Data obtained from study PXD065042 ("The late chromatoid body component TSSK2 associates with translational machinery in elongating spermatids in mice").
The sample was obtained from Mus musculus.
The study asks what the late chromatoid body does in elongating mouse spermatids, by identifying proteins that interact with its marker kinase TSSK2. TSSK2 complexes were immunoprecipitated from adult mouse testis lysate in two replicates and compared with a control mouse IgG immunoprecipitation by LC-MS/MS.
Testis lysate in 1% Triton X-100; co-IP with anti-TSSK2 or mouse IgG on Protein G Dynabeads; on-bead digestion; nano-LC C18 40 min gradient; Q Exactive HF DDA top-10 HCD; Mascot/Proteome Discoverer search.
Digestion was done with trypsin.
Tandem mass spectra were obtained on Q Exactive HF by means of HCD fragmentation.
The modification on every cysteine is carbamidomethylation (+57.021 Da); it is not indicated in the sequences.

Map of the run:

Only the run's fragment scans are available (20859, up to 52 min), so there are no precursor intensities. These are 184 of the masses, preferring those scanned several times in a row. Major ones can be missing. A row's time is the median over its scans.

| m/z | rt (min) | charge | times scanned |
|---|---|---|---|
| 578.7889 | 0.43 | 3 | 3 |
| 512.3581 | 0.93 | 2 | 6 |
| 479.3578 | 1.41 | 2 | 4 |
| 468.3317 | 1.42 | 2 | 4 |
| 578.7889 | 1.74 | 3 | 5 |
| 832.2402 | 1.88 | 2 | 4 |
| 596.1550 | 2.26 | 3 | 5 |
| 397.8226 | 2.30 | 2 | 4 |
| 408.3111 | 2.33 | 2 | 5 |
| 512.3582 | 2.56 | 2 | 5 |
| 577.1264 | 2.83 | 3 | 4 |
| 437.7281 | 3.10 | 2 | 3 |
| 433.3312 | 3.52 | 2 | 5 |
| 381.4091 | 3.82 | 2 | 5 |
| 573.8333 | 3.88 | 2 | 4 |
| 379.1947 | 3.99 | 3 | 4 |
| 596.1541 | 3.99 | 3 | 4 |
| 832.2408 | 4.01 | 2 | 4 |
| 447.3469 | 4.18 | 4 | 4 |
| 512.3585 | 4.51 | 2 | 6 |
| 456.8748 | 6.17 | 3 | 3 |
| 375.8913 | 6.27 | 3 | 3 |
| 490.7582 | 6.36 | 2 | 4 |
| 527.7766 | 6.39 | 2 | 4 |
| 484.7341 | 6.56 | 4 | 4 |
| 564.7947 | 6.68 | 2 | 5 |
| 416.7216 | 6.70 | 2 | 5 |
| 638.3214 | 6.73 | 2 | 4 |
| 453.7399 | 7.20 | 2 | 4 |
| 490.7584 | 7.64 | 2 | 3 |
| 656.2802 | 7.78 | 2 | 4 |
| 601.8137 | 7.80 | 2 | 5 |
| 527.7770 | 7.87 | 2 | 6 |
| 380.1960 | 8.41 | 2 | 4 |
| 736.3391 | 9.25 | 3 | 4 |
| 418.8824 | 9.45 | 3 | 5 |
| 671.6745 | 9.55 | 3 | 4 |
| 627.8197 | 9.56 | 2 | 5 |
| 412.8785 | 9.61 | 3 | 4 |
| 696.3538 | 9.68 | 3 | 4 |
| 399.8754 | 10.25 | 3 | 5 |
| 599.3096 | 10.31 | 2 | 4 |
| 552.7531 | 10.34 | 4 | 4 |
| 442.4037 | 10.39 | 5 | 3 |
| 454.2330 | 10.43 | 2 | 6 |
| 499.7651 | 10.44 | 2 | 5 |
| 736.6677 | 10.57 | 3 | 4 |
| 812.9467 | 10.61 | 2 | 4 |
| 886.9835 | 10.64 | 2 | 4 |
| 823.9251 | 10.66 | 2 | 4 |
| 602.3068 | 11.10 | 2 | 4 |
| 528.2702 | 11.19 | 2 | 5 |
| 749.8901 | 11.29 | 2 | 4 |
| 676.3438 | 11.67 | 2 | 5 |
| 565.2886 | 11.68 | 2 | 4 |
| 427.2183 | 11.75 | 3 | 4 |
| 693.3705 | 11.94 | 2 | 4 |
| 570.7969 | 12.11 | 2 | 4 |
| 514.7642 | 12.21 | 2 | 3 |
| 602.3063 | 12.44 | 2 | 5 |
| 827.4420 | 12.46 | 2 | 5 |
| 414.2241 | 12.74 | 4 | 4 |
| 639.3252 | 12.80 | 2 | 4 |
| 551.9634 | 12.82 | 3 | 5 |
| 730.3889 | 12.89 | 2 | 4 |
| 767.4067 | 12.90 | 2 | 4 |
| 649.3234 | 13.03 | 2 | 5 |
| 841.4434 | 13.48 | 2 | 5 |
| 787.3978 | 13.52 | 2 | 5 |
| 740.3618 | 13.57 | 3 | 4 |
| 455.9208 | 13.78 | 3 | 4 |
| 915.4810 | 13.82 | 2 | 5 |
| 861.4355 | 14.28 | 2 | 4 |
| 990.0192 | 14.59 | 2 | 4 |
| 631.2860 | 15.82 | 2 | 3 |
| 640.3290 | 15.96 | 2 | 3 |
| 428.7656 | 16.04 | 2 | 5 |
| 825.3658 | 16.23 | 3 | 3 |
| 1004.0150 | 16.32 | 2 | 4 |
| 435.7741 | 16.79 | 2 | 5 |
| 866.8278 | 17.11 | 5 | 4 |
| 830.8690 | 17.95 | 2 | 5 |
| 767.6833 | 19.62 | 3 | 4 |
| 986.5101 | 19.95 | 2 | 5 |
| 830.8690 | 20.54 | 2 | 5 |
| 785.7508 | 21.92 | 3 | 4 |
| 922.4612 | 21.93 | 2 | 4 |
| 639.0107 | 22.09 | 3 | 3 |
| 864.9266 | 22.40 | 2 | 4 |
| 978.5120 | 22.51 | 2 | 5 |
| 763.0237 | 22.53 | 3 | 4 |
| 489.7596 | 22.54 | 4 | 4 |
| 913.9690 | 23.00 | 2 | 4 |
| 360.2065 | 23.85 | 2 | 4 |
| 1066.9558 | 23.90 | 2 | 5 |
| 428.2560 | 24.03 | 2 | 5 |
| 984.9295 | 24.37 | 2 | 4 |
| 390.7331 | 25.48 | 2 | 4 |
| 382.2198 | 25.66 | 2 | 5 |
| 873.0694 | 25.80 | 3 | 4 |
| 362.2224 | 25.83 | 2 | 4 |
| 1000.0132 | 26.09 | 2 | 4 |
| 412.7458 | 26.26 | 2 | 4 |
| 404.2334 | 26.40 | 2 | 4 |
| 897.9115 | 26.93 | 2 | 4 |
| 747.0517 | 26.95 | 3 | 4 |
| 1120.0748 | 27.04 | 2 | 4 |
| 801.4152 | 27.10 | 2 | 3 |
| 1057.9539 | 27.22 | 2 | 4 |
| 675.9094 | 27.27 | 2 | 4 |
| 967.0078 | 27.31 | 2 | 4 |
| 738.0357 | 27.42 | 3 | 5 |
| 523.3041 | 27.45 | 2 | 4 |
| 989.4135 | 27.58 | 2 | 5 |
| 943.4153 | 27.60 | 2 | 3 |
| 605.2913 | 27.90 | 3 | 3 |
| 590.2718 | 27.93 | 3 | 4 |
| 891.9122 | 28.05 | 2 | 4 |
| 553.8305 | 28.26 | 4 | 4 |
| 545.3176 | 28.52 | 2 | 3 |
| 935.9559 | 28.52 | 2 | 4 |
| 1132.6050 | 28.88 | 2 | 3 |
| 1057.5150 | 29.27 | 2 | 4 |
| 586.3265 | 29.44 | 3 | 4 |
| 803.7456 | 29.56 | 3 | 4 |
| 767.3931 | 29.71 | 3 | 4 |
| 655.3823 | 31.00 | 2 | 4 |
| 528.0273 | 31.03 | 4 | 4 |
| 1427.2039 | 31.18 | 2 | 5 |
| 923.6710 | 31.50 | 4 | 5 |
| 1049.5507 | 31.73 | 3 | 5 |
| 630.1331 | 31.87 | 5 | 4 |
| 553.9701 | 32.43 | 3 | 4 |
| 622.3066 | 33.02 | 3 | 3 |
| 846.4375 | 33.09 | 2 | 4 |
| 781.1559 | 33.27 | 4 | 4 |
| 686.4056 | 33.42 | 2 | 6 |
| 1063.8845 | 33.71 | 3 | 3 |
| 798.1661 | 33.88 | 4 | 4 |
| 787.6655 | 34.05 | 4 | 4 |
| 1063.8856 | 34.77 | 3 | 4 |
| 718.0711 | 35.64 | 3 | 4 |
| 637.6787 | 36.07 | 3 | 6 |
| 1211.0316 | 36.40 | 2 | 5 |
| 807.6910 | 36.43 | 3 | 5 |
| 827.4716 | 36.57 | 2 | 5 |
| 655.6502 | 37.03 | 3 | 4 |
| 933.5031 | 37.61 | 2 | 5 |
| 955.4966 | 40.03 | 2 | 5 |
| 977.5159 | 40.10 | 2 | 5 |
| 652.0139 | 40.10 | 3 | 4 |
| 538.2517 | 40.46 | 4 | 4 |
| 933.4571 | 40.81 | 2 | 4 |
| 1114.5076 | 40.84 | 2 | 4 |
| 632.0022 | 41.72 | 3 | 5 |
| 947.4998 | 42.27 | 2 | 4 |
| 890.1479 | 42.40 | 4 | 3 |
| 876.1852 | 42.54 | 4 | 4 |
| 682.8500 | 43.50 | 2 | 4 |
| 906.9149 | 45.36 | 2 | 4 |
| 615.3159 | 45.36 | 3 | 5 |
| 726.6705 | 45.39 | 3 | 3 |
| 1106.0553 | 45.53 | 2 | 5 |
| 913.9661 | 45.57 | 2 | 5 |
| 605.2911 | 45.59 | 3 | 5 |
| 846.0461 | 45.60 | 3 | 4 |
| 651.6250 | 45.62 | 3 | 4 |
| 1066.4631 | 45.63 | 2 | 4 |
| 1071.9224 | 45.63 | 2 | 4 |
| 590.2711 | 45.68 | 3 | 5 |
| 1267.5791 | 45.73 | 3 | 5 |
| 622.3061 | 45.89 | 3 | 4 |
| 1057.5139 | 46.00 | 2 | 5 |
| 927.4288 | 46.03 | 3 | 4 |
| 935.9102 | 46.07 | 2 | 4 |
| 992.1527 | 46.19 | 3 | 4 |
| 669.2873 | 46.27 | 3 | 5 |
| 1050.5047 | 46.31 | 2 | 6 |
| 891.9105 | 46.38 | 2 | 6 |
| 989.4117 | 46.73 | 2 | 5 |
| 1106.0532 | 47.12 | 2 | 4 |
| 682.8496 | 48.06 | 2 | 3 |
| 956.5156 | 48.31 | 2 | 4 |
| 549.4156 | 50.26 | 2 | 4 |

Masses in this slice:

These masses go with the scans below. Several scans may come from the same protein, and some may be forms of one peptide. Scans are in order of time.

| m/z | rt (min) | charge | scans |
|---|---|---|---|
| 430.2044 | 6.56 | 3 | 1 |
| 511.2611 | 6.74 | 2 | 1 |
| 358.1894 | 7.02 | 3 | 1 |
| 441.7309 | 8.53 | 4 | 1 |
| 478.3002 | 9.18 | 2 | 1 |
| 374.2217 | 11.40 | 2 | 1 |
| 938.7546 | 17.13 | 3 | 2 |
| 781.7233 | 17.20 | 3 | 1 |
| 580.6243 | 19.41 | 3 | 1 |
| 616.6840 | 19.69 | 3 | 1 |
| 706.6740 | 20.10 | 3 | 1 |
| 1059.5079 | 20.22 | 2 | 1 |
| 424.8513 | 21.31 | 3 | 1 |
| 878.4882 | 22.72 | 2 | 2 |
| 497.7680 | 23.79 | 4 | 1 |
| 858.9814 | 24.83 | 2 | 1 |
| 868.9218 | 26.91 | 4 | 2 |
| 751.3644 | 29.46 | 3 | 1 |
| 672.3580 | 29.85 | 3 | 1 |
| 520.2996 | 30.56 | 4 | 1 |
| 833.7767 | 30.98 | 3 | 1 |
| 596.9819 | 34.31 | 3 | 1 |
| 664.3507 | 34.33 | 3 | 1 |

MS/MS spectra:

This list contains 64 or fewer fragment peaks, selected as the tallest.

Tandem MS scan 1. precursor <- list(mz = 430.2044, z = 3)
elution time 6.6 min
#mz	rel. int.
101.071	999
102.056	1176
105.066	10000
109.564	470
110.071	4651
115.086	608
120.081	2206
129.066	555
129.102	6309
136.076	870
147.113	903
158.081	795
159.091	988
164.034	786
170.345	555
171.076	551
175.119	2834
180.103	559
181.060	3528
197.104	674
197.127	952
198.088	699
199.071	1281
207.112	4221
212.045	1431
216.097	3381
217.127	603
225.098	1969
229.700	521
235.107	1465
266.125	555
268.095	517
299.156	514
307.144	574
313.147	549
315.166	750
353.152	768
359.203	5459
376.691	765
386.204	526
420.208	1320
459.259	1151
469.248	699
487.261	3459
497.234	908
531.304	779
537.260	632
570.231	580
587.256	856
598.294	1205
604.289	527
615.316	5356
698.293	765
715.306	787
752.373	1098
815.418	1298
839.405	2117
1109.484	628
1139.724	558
Call: SQSFSHQQPSR
Confidence in the match: secure
From: Trafficking protein particle complex subunit 14 (Trappc14, Q3UTZ3)
Annotated peaks:
175.12 y1
359.20 y3
180.10 y3++
487.26 y4
615.32 y5
752.37 y6
376.69 y6++
839.41 y7
420.21 y7++
537.26 y9++
216.10 b2
469.25 y4-H2O
598.29 y5-NH3
299.16 y5-H2O++
198.09 b2-H2O
199.07 b2-NH3
197.10 int SH-CO
207.11 int SF-CO
225.10 int SH
235.11 int SF
266.13 int HQ
313.15 int QPS
101.07 Q immonium
110.07 H immonium
120.08 F immonium

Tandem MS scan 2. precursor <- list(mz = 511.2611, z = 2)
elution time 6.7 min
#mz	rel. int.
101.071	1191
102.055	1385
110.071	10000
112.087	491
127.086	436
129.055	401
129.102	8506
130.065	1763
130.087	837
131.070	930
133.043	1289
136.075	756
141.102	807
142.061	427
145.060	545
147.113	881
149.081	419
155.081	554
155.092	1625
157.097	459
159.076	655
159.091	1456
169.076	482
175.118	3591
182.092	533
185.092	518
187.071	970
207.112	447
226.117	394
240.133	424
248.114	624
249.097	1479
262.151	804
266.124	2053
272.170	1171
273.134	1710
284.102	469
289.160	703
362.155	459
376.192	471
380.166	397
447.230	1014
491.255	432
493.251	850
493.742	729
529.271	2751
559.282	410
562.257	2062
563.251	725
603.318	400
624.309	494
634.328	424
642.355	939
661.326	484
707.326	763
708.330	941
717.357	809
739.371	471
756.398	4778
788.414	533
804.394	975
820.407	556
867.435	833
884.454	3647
Call: HQNLPQER
Confidence in the match: secure
From: Putative helicase MOV-10 (Mov10, P23249)
Annotated peaks:
175.12 y1
529.27 y4
642.36 y5
756.40 y6
884.45 y7
266.12 b2
380.17 b3
493.25 b4
739.37 y6-NH3
867.44 y7-NH3
248.11 b2-H2O
249.10 b2-NH3
362.16 b3-H2O
226.12 int PQ
101.07 Q immonium
102.06 E immonium
110.07 H immonium
112.09 R-NH3 immonium

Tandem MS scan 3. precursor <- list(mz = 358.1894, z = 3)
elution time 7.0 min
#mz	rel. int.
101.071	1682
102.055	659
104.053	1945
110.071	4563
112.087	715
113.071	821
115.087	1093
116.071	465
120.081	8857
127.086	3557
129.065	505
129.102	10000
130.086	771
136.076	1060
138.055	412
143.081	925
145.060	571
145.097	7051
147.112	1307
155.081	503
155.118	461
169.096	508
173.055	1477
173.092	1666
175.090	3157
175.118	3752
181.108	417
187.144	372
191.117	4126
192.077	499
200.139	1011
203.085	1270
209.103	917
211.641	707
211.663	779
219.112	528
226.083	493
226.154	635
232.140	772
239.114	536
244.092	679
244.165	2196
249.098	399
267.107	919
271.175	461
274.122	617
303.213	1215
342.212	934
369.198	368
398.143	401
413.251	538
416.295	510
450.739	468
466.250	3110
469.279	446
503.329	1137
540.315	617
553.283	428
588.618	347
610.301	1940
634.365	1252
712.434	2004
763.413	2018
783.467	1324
Call: TAHEMSLKR
Confidence in the match: secure
From: Nuclear receptor corepressor 1 (Ncor1, Q60974)
Annotated peaks:
175.12 y1
303.21 y2
416.30 y3
503.33 y4
634.37 y5
763.41 y6
450.74 y7++
173.09 b2
200.14 y3-NH3++
155.08 b2-H2O
145.10 a2
102.06 E immonium
104.05 M immonium
110.07 H immonium
112.09 R-NH3 immonium

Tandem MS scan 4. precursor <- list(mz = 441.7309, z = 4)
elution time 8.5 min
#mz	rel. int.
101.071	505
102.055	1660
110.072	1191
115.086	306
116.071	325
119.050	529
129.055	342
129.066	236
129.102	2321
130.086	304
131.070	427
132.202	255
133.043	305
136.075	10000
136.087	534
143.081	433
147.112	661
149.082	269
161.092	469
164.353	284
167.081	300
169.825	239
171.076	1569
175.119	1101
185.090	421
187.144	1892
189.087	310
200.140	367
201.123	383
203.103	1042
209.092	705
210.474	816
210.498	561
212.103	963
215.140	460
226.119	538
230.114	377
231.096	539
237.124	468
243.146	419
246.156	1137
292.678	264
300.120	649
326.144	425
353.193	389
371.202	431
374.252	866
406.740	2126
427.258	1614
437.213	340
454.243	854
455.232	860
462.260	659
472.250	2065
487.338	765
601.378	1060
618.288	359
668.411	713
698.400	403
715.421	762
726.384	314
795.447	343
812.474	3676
Call: NKQTYSTEPNNLKAR
Confidence in the match: secure
From: Large ribosomal subunit protein eL28 (Rpl28, P41105)
Annotated peaks:
175.12 y1
246.16 y2
374.25 y3
487.34 y4
601.38 y5
715.42 y6
812.47 y7
406.74 y7++
243.15 b2
371.20 b3
472.25 b4
292.68 y5-NH3++
698.40 y6-NH3
795.45 y7-NH3
462.26 y8-H2O++
226.12 b2-NH3
353.19 b3-H2O
454.24 b4-H2O
618.29 b5-NH3
161.09 int ST-CO
171.08 int ST-H2O
189.09 int ST
200.14 int KA
203.10 int TE-CO
212.10 int PN
230.11 int QT
231.10 int TE
326.14 int PNN
101.07 Q immonium
102.06 E immonium
136.08 Y immonium

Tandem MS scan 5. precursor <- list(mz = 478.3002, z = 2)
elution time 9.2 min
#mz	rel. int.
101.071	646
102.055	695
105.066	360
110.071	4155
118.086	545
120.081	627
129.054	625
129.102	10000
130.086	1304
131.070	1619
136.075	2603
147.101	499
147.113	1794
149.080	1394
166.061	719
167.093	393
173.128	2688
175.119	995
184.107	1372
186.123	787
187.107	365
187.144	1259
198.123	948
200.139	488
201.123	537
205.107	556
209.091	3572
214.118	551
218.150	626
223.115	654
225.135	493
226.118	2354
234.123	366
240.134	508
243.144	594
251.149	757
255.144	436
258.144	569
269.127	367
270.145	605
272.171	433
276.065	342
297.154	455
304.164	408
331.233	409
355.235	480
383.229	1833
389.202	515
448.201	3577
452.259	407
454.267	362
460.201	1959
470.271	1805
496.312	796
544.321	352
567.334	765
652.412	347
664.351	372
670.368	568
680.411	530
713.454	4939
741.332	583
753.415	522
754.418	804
Call: NKPTALIAK
Confidence in the match: secure
From: Transketolase-like protein 2 (Tktl2, Q9D4D4)
Annotated peaks:
147.11 y1
218.15 y2
331.23 y3
713.45 y7
243.14 b2
129.10 y1-H2O
130.09 y1-NH3
200.14 y2-H2O
201.12 y2-NH3
225.14 b2-H2O
226.12 b2-NH3

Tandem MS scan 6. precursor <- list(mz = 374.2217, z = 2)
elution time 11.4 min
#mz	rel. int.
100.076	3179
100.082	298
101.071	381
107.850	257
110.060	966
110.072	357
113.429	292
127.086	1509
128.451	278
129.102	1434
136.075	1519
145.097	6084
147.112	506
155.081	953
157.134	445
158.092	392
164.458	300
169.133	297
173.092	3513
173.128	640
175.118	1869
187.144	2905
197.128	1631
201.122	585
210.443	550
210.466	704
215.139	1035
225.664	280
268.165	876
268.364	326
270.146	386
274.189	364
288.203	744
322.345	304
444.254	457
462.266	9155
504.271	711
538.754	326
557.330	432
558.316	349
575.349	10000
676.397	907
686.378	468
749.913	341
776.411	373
Call: ATLSSIR
Confidence in the match: secure
From: Large ribosomal subunit protein eL28 (Rpl28, P41105)
Annotated peaks:
175.12 y1
288.20 y2
462.27 y4
575.35 y5
676.40 y6
173.09 b2
158.09 y1-NH3
444.25 y4-H2O
155.08 b2-H2O
268.17 b3-H2O
145.10 a2
173.13 int LS-CO
187.14 int TL-CO
197.13 int TL-H2O
201.12 int LS
215.14 int TL

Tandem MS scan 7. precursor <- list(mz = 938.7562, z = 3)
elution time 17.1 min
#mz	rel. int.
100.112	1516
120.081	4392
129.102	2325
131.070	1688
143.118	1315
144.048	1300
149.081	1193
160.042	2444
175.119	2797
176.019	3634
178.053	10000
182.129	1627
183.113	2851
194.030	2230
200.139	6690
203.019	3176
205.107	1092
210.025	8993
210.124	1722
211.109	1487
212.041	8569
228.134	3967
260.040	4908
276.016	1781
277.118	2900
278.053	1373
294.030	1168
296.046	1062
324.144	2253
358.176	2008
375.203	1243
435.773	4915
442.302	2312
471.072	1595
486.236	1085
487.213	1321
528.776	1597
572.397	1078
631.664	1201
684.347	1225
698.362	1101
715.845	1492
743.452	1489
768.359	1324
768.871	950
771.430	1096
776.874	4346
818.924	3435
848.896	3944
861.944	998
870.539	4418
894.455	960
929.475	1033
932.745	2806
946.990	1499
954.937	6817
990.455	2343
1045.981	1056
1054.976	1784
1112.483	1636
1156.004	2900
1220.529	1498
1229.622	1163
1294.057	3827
Call: QVFESDEAPDGSSYQDEQDDLKRR
Confidence in the match: probable
From: Dedicator of cytokinesis protein 7 (Dock7, Q8R1A4)
Annotated peaks:
175.12 y1
572.40 y4
776.87 y12++
848.90 y14++
954.94 y16++
990.46 y17++
1054.98 y18++
1112.48 y19++
1156.00 y20++
1220.53 y21++
1294.06 y22++
228.13 b2
375.20 b3
768.36 y12-NH3++
1045.98 y18-H2O++
210.12 b2-H2O
211.11 b2-NH3
358.18 b3-NH3
486.24 b4-H2O
487.21 b4-NH3
200.14 a2
932.75 precursor-H2O+++
120.08 F immonium

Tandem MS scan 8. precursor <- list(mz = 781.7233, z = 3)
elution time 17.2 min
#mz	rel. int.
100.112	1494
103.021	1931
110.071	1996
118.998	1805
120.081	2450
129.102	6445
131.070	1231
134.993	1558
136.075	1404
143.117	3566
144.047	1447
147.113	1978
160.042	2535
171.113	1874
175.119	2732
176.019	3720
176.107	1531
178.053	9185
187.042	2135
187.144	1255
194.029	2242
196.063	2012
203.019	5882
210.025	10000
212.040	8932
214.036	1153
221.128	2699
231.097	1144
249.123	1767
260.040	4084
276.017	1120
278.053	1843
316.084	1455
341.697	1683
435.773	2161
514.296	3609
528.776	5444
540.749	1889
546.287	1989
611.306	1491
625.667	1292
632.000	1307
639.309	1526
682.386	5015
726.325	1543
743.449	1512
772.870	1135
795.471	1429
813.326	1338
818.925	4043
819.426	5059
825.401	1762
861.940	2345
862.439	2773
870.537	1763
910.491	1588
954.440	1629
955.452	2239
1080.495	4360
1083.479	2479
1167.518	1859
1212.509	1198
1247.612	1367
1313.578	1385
Call: STLHEAPKAQLSPGLYDDSSAR
Confidence in the match: uncertain
From: Nuclear receptor corepressor 1 (Ncor1, Q60974), if the peptide is right
Annotated peaks:
175.12 y1
813.33 y7
1080.50 y10
540.75 y10++
1167.52 y11
639.31 b6
110.07 H immonium
136.08 Y immonium

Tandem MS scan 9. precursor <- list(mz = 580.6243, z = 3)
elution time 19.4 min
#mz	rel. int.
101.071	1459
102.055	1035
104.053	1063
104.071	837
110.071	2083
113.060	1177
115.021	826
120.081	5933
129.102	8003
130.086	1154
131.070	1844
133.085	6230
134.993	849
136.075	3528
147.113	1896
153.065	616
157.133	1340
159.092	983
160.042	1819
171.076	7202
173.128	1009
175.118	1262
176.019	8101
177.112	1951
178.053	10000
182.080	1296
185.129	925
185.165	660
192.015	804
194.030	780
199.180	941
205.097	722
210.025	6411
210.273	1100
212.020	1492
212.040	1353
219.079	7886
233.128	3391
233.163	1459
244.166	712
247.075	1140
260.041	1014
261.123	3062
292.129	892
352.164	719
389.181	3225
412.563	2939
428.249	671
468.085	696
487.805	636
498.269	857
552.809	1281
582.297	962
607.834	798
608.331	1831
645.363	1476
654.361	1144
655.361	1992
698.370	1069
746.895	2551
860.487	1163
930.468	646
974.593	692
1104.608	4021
Call: DMPYQPFSKGDRLGK as its M+1 isotope
Confidence in the match: probable
From: Eukaryotic translation initiation factor 3 subunit D (Eif3d, O70194)
Annotated peaks:
147.11 y1
645.36 y6
860.49 y8
1104.61 y10
552.81 y10++
698.37 y12++
746.90 y13++
498.27 y13+++
247.08 b2
129.10 y1-H2O
130.09 y1-NH3
607.83 y11-H2O++
608.33 y11-NH3++
219.08 a2
389.18 int PYQ
101.07 Q immonium
104.05 M immonium
120.08 F immonium
136.08 Y immonium

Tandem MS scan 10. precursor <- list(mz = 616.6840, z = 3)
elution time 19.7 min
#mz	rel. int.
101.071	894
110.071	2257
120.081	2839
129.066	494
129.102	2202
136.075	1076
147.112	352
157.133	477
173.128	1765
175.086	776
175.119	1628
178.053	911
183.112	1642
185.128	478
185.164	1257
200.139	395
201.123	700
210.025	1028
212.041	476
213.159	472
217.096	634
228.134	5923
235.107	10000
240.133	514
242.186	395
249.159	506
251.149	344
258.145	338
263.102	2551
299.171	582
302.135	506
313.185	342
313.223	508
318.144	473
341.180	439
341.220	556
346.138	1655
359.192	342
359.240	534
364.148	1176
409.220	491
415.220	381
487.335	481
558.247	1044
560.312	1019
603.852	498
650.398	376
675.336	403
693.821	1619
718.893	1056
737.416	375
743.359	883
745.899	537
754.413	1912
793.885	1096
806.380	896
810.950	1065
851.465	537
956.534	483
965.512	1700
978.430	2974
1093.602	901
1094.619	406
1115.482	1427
Call: GAVIATELKNNSYKLAR
Confidence in the match: secure
From: Eukaryotic translation initiation factor 3 subunit D (Eif3d, O70194)
Annotated peaks:
175.12 y1
359.24 y3
487.34 y4
650.40 y5
851.47 y7
965.51 y8
1093.60 y9
603.85 y10++
718.89 y12++
754.41 y13++
810.95 y14++
129.07 b2
228.13 b3
341.22 b4
745.90 y13-NH3++
101.07 a2
200.14 a3
313.22 a4
302.14 int ATE
415.22 int IATE
136.08 Y immonium
Likely also present: DFTVSALHGDMDQKER, 3+, precursor 616.96. Ions: b2 263.10, b3 364.15, y4 560.31, y5 675.34, y6 806.38, y8 978.43, y9 1115.48

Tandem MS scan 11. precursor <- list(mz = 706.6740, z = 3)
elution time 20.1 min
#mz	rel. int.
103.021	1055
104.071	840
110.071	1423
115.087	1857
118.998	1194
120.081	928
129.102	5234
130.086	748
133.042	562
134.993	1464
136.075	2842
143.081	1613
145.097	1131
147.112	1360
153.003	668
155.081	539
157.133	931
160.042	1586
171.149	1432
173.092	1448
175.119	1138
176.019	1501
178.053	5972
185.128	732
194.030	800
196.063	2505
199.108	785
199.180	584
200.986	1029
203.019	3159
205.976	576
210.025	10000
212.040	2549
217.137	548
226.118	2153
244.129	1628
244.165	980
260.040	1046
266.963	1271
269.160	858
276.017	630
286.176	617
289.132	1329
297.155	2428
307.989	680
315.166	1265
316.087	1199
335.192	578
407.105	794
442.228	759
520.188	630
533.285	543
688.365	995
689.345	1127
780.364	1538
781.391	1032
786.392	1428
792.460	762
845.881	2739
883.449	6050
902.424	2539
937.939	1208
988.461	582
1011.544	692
Call: AATAIMCDLCKPPPQESTK
Confidence in the match: secure
From: E3 ubiquitin-protein ligase Trim36 (Trim36, Q80WG7)
Annotated peaks:
147.11 y1
335.19 y3
689.35 y6
786.39 y7
883.45 y8
442.23 y8++
1011.54 y9
780.36 y13++
845.88 y14++
902.42 y15++
937.94 y16++
988.46 y17++
143.08 b2
244.13 b3
315.17 b4
129.10 y1-H2O
130.09 y1-NH3
226.12 b3-H2O
297.16 b4-H2O
115.09 a2
286.18 int TAI
407.11 int MCD
520.19 int IMCD
133.04 C(cam) immonium

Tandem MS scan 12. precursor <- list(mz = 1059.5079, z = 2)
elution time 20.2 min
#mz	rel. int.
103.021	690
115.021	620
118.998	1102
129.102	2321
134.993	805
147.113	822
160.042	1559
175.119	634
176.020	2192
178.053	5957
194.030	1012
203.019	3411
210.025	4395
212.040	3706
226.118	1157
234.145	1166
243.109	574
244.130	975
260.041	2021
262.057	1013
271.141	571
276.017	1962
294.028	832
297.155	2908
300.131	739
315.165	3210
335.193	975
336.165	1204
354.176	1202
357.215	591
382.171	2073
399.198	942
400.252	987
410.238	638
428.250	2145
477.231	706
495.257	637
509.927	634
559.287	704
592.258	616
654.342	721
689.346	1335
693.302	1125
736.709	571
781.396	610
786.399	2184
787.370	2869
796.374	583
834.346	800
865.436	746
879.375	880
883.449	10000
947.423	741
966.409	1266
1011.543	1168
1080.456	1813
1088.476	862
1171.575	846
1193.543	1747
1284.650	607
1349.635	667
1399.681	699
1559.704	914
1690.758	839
The same neutral mass as scan 11, in a different charge state and at about the same time. The peaks in common include scan 11's b3, b4, y1, y3, y6, y7, y8 and y9.
Call: AATAIMCDLCKPPPQESTK
Confidence in the match: secure
From: E3 ubiquitin-protein ligase Trim36 (Trim36, Q80WG7)
Annotated peaks:
147.11 y1
335.19 y3
689.35 y6
786.40 y7
883.45 y8
1011.54 y9
1171.58 y10
1284.65 y11
1399.68 y12
1559.70 y13
1690.76 y14
244.13 b3
315.17 b4
428.25 b5
559.29 b6
834.35 b8
947.42 b9
129.10 y1-H2O
865.44 y8-H2O
226.12 b3-H2O
297.16 b4-H2O
410.24 b5-H2O
400.25 a5
357.22 int ATAI

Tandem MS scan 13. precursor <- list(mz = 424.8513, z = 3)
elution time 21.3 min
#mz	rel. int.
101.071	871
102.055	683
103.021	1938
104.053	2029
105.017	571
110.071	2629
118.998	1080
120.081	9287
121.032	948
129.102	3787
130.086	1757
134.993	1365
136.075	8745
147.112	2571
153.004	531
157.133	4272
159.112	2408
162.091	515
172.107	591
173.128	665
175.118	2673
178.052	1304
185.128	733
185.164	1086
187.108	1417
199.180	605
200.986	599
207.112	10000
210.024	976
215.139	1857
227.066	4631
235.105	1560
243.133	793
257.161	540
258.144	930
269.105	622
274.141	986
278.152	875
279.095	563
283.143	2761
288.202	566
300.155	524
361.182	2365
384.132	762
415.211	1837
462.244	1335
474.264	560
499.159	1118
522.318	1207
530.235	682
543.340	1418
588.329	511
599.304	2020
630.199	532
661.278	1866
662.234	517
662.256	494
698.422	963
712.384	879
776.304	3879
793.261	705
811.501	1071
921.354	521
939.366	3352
Call: VSFYDMDHMK
Confidence in the match: secure
From: E3 ubiquitin-protein ligase Trim36 (Trim36, Q80WG7)
Annotated peaks:
147.11 y1
278.15 y2
415.21 y3
530.24 y4
661.28 y5
776.30 y6
939.37 y7
187.11 b2
129.10 y1-H2O
130.09 y1-NH3
921.35 y7-H2O
159.11 a2
384.13 int MDH
499.16 int DMDH
104.05 M immonium
110.07 H immonium
120.08 F immonium
136.08 Y immonium

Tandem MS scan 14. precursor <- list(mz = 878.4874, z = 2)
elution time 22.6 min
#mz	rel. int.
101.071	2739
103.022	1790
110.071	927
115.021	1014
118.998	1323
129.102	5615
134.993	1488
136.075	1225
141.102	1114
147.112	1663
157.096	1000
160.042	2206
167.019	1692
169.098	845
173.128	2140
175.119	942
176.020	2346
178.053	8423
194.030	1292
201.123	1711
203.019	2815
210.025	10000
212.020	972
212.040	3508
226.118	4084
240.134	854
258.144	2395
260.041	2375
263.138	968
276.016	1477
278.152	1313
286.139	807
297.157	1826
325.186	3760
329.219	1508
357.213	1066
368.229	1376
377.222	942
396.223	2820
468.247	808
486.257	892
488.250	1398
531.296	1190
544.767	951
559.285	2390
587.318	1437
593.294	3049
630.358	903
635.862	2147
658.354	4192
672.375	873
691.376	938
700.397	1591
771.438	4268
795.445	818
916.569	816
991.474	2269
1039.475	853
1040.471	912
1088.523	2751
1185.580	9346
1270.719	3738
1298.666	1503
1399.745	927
Call: TVGVEPAADGKGVVVVMK
Confidence in the match: probable
From: Large ribosomal subunit protein eL28 (Rpl28, P41105)
Annotated peaks:
147.11 y1
278.15 y2
377.22 y3
916.57 y9
1270.72 y13
635.86 y13++
1399.75 y14
201.12 b2
258.14 b3
357.21 b4
486.26 b5
129.10 y1-H2O
691.38 y14-H2O++
240.13 b3-H2O
468.25 b5-H2O
173.13 a2
329.22 a4

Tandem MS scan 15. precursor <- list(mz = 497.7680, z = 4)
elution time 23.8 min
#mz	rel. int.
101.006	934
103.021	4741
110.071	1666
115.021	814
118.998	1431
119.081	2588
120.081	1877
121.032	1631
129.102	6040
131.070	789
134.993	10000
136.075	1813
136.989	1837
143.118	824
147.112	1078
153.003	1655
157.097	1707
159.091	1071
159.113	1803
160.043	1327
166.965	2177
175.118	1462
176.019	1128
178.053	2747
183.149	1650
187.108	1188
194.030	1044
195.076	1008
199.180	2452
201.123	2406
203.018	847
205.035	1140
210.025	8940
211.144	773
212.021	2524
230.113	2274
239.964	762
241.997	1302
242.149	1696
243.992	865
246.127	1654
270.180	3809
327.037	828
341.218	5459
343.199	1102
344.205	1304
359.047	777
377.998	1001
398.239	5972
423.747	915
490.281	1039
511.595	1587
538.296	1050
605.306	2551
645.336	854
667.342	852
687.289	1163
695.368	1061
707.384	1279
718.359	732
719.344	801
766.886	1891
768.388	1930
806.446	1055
Call: TQLIPSSKDGDLKDMLAR
Confidence in the match: probable
From: Kinesin-like protein KIF9 (Kif9, Q9WV04)
Annotated peaks:
175.12 y1
490.28 y4
605.31 y5
423.75 y7++
718.36 y13++
766.89 y14++
511.60 y14+++
230.11 b2
343.20 b3

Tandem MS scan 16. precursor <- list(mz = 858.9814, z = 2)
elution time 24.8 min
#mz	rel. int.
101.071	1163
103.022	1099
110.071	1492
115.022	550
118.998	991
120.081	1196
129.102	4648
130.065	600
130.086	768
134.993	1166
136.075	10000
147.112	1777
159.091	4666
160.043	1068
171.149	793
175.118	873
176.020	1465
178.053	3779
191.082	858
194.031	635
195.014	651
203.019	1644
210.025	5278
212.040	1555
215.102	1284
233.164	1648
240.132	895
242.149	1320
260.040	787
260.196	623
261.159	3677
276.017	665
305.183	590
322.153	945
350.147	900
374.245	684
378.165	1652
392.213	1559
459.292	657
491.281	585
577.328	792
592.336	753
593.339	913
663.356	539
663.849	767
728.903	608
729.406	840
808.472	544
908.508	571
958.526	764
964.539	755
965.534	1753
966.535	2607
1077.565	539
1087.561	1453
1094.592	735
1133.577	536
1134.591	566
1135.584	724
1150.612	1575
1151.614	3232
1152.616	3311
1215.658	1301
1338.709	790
Call: LFIQKEEELQQALK
Confidence in the match: secure
From: CDK-activating kinase assembly factor MAT1 (Mnat1, P51949)
Annotated peaks:
147.11 y1
260.20 y2
459.29 y4
958.53 y8
1087.56 y9
1215.66 y10
728.90 y12++
261.16 b2
374.25 b3
129.10 y1-H2O
130.09 y1-NH3
663.36 y11-H2O++
663.85 y11-NH3++
233.16 a2
101.07 Q immonium
120.08 F immonium
729.41 y12++ 13C

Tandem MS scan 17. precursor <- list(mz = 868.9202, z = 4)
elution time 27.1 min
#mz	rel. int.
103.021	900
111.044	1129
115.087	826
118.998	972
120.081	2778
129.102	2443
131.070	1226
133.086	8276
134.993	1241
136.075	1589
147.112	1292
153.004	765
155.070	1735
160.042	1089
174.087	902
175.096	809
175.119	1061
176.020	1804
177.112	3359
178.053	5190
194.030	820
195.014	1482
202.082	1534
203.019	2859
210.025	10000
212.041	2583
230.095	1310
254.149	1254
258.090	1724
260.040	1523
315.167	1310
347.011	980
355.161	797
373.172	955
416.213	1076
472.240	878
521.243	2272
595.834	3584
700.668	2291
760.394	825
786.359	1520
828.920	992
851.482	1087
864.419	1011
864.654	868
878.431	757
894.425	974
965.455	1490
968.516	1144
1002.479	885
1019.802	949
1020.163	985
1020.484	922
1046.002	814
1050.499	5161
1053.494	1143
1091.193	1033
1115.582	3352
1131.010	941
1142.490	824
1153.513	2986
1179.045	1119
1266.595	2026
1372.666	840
Call: NSLTPRPTTFPCPGCEHDVDLGERGVSGLFR as its M+1 isotope
Confidence in the match: probable
From: E3 ubiquitin-protein ligase Trim36 (Trim36, Q80WG7)
Annotated peaks:
175.12 y1
595.83 y11++
760.39 y14++
828.92 y15++
1050.50 y19++
700.67 y19+++
1179.05 y21++
786.36 y21+++
202.08 b2
315.17 b3
416.21 b4
968.52 b9
1115.58 b10
1372.67 b12
174.09 a2
120.08 F immonium

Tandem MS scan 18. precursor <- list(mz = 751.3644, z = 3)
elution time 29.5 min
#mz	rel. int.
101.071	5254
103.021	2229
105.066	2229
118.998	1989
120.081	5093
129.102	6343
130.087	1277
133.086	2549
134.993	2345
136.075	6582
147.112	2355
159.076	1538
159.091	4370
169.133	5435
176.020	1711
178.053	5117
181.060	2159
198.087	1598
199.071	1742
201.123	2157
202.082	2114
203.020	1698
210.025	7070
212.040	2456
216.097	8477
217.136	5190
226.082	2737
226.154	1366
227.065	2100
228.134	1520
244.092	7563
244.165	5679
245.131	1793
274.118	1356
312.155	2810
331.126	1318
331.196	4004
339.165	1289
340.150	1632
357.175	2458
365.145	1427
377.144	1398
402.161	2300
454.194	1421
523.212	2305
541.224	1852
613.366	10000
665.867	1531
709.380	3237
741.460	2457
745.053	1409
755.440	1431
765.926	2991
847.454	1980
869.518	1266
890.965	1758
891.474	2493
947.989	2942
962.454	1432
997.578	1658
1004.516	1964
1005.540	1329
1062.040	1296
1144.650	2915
Call: SQISELNLLMKETECNGER as its M+1 isotope
Confidence in the match: outside chance
From: E3 ubiquitin-protein ligase Trim36 (Trim36, Q80WG7), if the peptide is right
Annotated peaks:
216.10 b2
198.09 b2-H2O
199.07 b2-NH3
312.16 b3-NH3
101.07 Q immonium

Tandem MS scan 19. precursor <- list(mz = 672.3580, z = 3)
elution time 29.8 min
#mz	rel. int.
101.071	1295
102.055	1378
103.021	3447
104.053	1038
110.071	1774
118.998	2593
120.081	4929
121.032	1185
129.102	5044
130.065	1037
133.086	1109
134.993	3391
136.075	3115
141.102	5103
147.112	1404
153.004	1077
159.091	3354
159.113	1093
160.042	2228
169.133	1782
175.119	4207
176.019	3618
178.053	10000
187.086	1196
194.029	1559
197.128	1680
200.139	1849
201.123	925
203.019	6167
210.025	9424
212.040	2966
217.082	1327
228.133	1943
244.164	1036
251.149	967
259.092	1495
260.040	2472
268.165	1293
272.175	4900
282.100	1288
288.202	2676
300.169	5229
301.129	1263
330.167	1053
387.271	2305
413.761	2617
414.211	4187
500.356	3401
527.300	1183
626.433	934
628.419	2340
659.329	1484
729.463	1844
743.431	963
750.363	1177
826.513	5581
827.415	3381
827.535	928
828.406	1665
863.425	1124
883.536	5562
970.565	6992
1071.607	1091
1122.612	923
Call: IWNLSENSTSGPTQLVLR
Confidence in the match: secure
From: F-box-like/WD repeat-containing protein TBL1XR1 (Tbl1xr1, Q8BHJ5)
Annotated peaks:
175.12 y1
288.20 y2
387.27 y3
500.36 y4
628.42 y5
729.46 y6
826.51 y7
413.76 y7++
883.54 y8
970.57 y9
1071.61 y10
300.17 b2
414.21 b3
527.30 b4
272.18 a2
330.17 int LSE
101.07 Q immonium
102.06 E immonium
159.09 W immonium

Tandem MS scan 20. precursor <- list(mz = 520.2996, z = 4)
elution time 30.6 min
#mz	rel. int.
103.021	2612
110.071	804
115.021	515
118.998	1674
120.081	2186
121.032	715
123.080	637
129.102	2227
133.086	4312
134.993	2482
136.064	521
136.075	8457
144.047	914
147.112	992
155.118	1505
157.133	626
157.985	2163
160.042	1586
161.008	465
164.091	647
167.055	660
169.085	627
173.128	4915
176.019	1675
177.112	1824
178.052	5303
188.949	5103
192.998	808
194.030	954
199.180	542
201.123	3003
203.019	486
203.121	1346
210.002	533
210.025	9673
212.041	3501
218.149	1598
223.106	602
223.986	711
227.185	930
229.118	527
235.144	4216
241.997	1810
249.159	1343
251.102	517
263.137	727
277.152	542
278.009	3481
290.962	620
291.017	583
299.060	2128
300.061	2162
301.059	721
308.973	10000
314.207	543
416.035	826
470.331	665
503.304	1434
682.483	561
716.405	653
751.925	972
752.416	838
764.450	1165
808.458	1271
Call: VYSILASTLKDEGKLLEAK
Confidence in the match: probable
From: WD repeat-containing protein 1 (Wdr1, O88342)
Annotated peaks:
147.11 y1
218.15 y2
716.41 y13++
751.93 y14++
808.46 y15++
263.14 b2
129.10 y1-H2O
201.12 y2-NH3
235.14 a2
136.08 Y immonium

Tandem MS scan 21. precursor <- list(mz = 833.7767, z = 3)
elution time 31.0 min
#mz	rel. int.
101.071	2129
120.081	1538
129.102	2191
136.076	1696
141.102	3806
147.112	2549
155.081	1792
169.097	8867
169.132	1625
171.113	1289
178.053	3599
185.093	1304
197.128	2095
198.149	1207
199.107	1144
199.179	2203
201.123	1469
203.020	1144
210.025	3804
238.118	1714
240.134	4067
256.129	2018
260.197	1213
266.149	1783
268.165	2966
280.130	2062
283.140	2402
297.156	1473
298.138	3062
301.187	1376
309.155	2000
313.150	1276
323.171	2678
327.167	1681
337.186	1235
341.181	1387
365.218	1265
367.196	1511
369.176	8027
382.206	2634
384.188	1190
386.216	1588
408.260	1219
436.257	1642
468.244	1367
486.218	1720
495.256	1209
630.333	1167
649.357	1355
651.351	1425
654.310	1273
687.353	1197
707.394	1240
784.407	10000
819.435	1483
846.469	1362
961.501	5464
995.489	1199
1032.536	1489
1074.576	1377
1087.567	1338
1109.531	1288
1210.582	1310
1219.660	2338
Call: no confident match

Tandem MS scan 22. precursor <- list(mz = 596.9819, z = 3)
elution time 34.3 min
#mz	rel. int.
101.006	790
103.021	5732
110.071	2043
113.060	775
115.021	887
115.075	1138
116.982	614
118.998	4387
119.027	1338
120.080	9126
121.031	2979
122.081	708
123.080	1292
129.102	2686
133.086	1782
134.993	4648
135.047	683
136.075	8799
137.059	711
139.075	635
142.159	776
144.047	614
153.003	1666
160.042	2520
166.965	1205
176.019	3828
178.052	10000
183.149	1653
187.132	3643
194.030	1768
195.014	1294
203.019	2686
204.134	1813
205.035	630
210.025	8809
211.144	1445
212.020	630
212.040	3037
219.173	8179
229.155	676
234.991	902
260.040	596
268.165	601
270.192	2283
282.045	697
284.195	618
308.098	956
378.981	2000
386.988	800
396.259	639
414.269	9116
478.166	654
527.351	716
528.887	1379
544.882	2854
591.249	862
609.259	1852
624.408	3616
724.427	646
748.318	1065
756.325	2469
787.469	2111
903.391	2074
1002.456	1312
Call: EHDNLFFVYPIPLGK
Confidence in the match: secure
From: DnaJ homolog subfamily B member 13 (Dnajb13, Q80Y75)
Annotated peaks:
204.13 y2
414.27 y4
527.35 y5
624.41 y6
787.47 y7
609.26 b5
756.33 b6
903.39 b7
1002.46 b8
129.10 y1-H2O
396.26 y4-H2O
478.17 b4-H2O
591.25 b5-H2O
268.17 int PLG
110.07 H immonium
120.08 F immonium
136.08 Y immonium

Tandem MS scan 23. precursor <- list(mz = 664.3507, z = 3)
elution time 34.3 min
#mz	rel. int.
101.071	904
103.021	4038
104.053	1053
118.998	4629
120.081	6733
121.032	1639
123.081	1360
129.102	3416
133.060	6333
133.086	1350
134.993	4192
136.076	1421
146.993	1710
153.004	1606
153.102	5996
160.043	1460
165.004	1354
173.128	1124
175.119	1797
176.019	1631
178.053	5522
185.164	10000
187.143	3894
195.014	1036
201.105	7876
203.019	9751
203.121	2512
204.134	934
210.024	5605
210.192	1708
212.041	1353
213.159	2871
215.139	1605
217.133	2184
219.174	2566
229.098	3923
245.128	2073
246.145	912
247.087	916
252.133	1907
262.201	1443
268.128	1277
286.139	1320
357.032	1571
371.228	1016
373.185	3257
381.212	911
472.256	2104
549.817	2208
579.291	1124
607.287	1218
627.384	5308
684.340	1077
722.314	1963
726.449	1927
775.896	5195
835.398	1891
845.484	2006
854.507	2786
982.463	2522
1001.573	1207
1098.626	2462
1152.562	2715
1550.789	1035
Call: VLPMPTSIGIFLDCDKGK
Confidence in the match: probable
From: E3 ubiquitin-protein ligase Trim36 (Trim36, Q80WG7)
Annotated peaks:
204.13 y2
607.29 y5
722.31 y6
835.40 y7
982.46 y8
1152.56 y10
1550.79 y14
775.90 y14++
213.16 b2
129.10 y1-H2O
185.16 a2
268.13 int PTS-H2O
286.14 int PTS
371.23 int SIGI
104.05 M immonium
120.08 F immonium

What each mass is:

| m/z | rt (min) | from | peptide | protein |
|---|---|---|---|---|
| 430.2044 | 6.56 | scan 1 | SQSFSHQQPSR | Trappc14 |
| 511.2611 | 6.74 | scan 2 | HQNLPQER | Mov10 |
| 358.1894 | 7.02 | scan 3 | TAHEMSLKR | Ncor1 |
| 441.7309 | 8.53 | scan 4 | NKQTYSTEPNNLKAR | Rpl28 |
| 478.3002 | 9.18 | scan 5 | NKPTALIAK | Tktl2 |
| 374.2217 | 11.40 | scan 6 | ATLSSIR | Rpl28 |
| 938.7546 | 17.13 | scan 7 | QVFESDEAPDGSSYQDEQDDLKRR | Dock7 |
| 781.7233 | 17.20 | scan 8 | STLHEAPKAQLSPGLYDDSSAR (uncertain) | Ncor1, if the peptide is right |
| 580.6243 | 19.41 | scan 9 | DMPYQPFSKGDRLGK as its M+1 isotope | Eif3d |
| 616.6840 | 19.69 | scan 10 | GAVIATELKNNSYKLAR | Eif3d |
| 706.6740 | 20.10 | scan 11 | AATAIMCDLCKPPPQESTK | Trim36 |
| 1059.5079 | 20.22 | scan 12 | AATAIMCDLCKPPPQESTK | Trim36 |
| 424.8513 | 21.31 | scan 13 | VSFYDMDHMK | Trim36 |
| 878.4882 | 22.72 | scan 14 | TVGVEPAADGKGVVVVMK | Rpl28 |
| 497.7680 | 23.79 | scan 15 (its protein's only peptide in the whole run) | TQLIPSSKDGDLKDMLAR | Kif9 (rests on one peptide) |
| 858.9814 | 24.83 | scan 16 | LFIQKEEELQQALK | Mnat1 |
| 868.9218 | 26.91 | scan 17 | NSLTPRPTTFPCPGCEHDVDLGERGVSGLFR as its M+1 isotope | Trim36 |
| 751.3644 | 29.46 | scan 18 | SQISELNLLMKETECNGER as its M+1 isotope (only a guess) | Trim36, if the peptide is right |
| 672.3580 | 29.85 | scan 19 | IWNLSENSTSGPTQLVLR | Tbl1xr1 |
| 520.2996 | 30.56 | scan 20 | VYSILASTLKDEGKLLEAK | Wdr1 |
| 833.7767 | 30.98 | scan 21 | no label | - |
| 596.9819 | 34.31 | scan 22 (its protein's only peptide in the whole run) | EHDNLFFVYPIPLGK | Dnajb13 (rests on one peptide) |
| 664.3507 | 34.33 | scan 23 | VLPMPTSIGIFLDCDKGK | Trim36 |

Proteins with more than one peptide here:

- Scans 4, 6 and 14: 3 peptides of Large ribosomal subunit protein eL28 (Rpl28, P41105). These scans cover residues 21-35, 48-65 and 88-94 of its 137 residues.
- Scans 9 and 10: 2 peptides of Eukaryotic translation initiation factor 3 subunit D (Eif3d, O70194). These scans cover residues 27-41 and 418-434 of its 548 residues.
- Scans 11, 12, 13, 17 and 23: 4 peptides of E3 ubiquitin-protein ligase Trim36 (Trim36, Q80WG7). These scans cover residues 104-134, 151-169 and 660-687 of its 729 residues. Scan 18 may belong here too.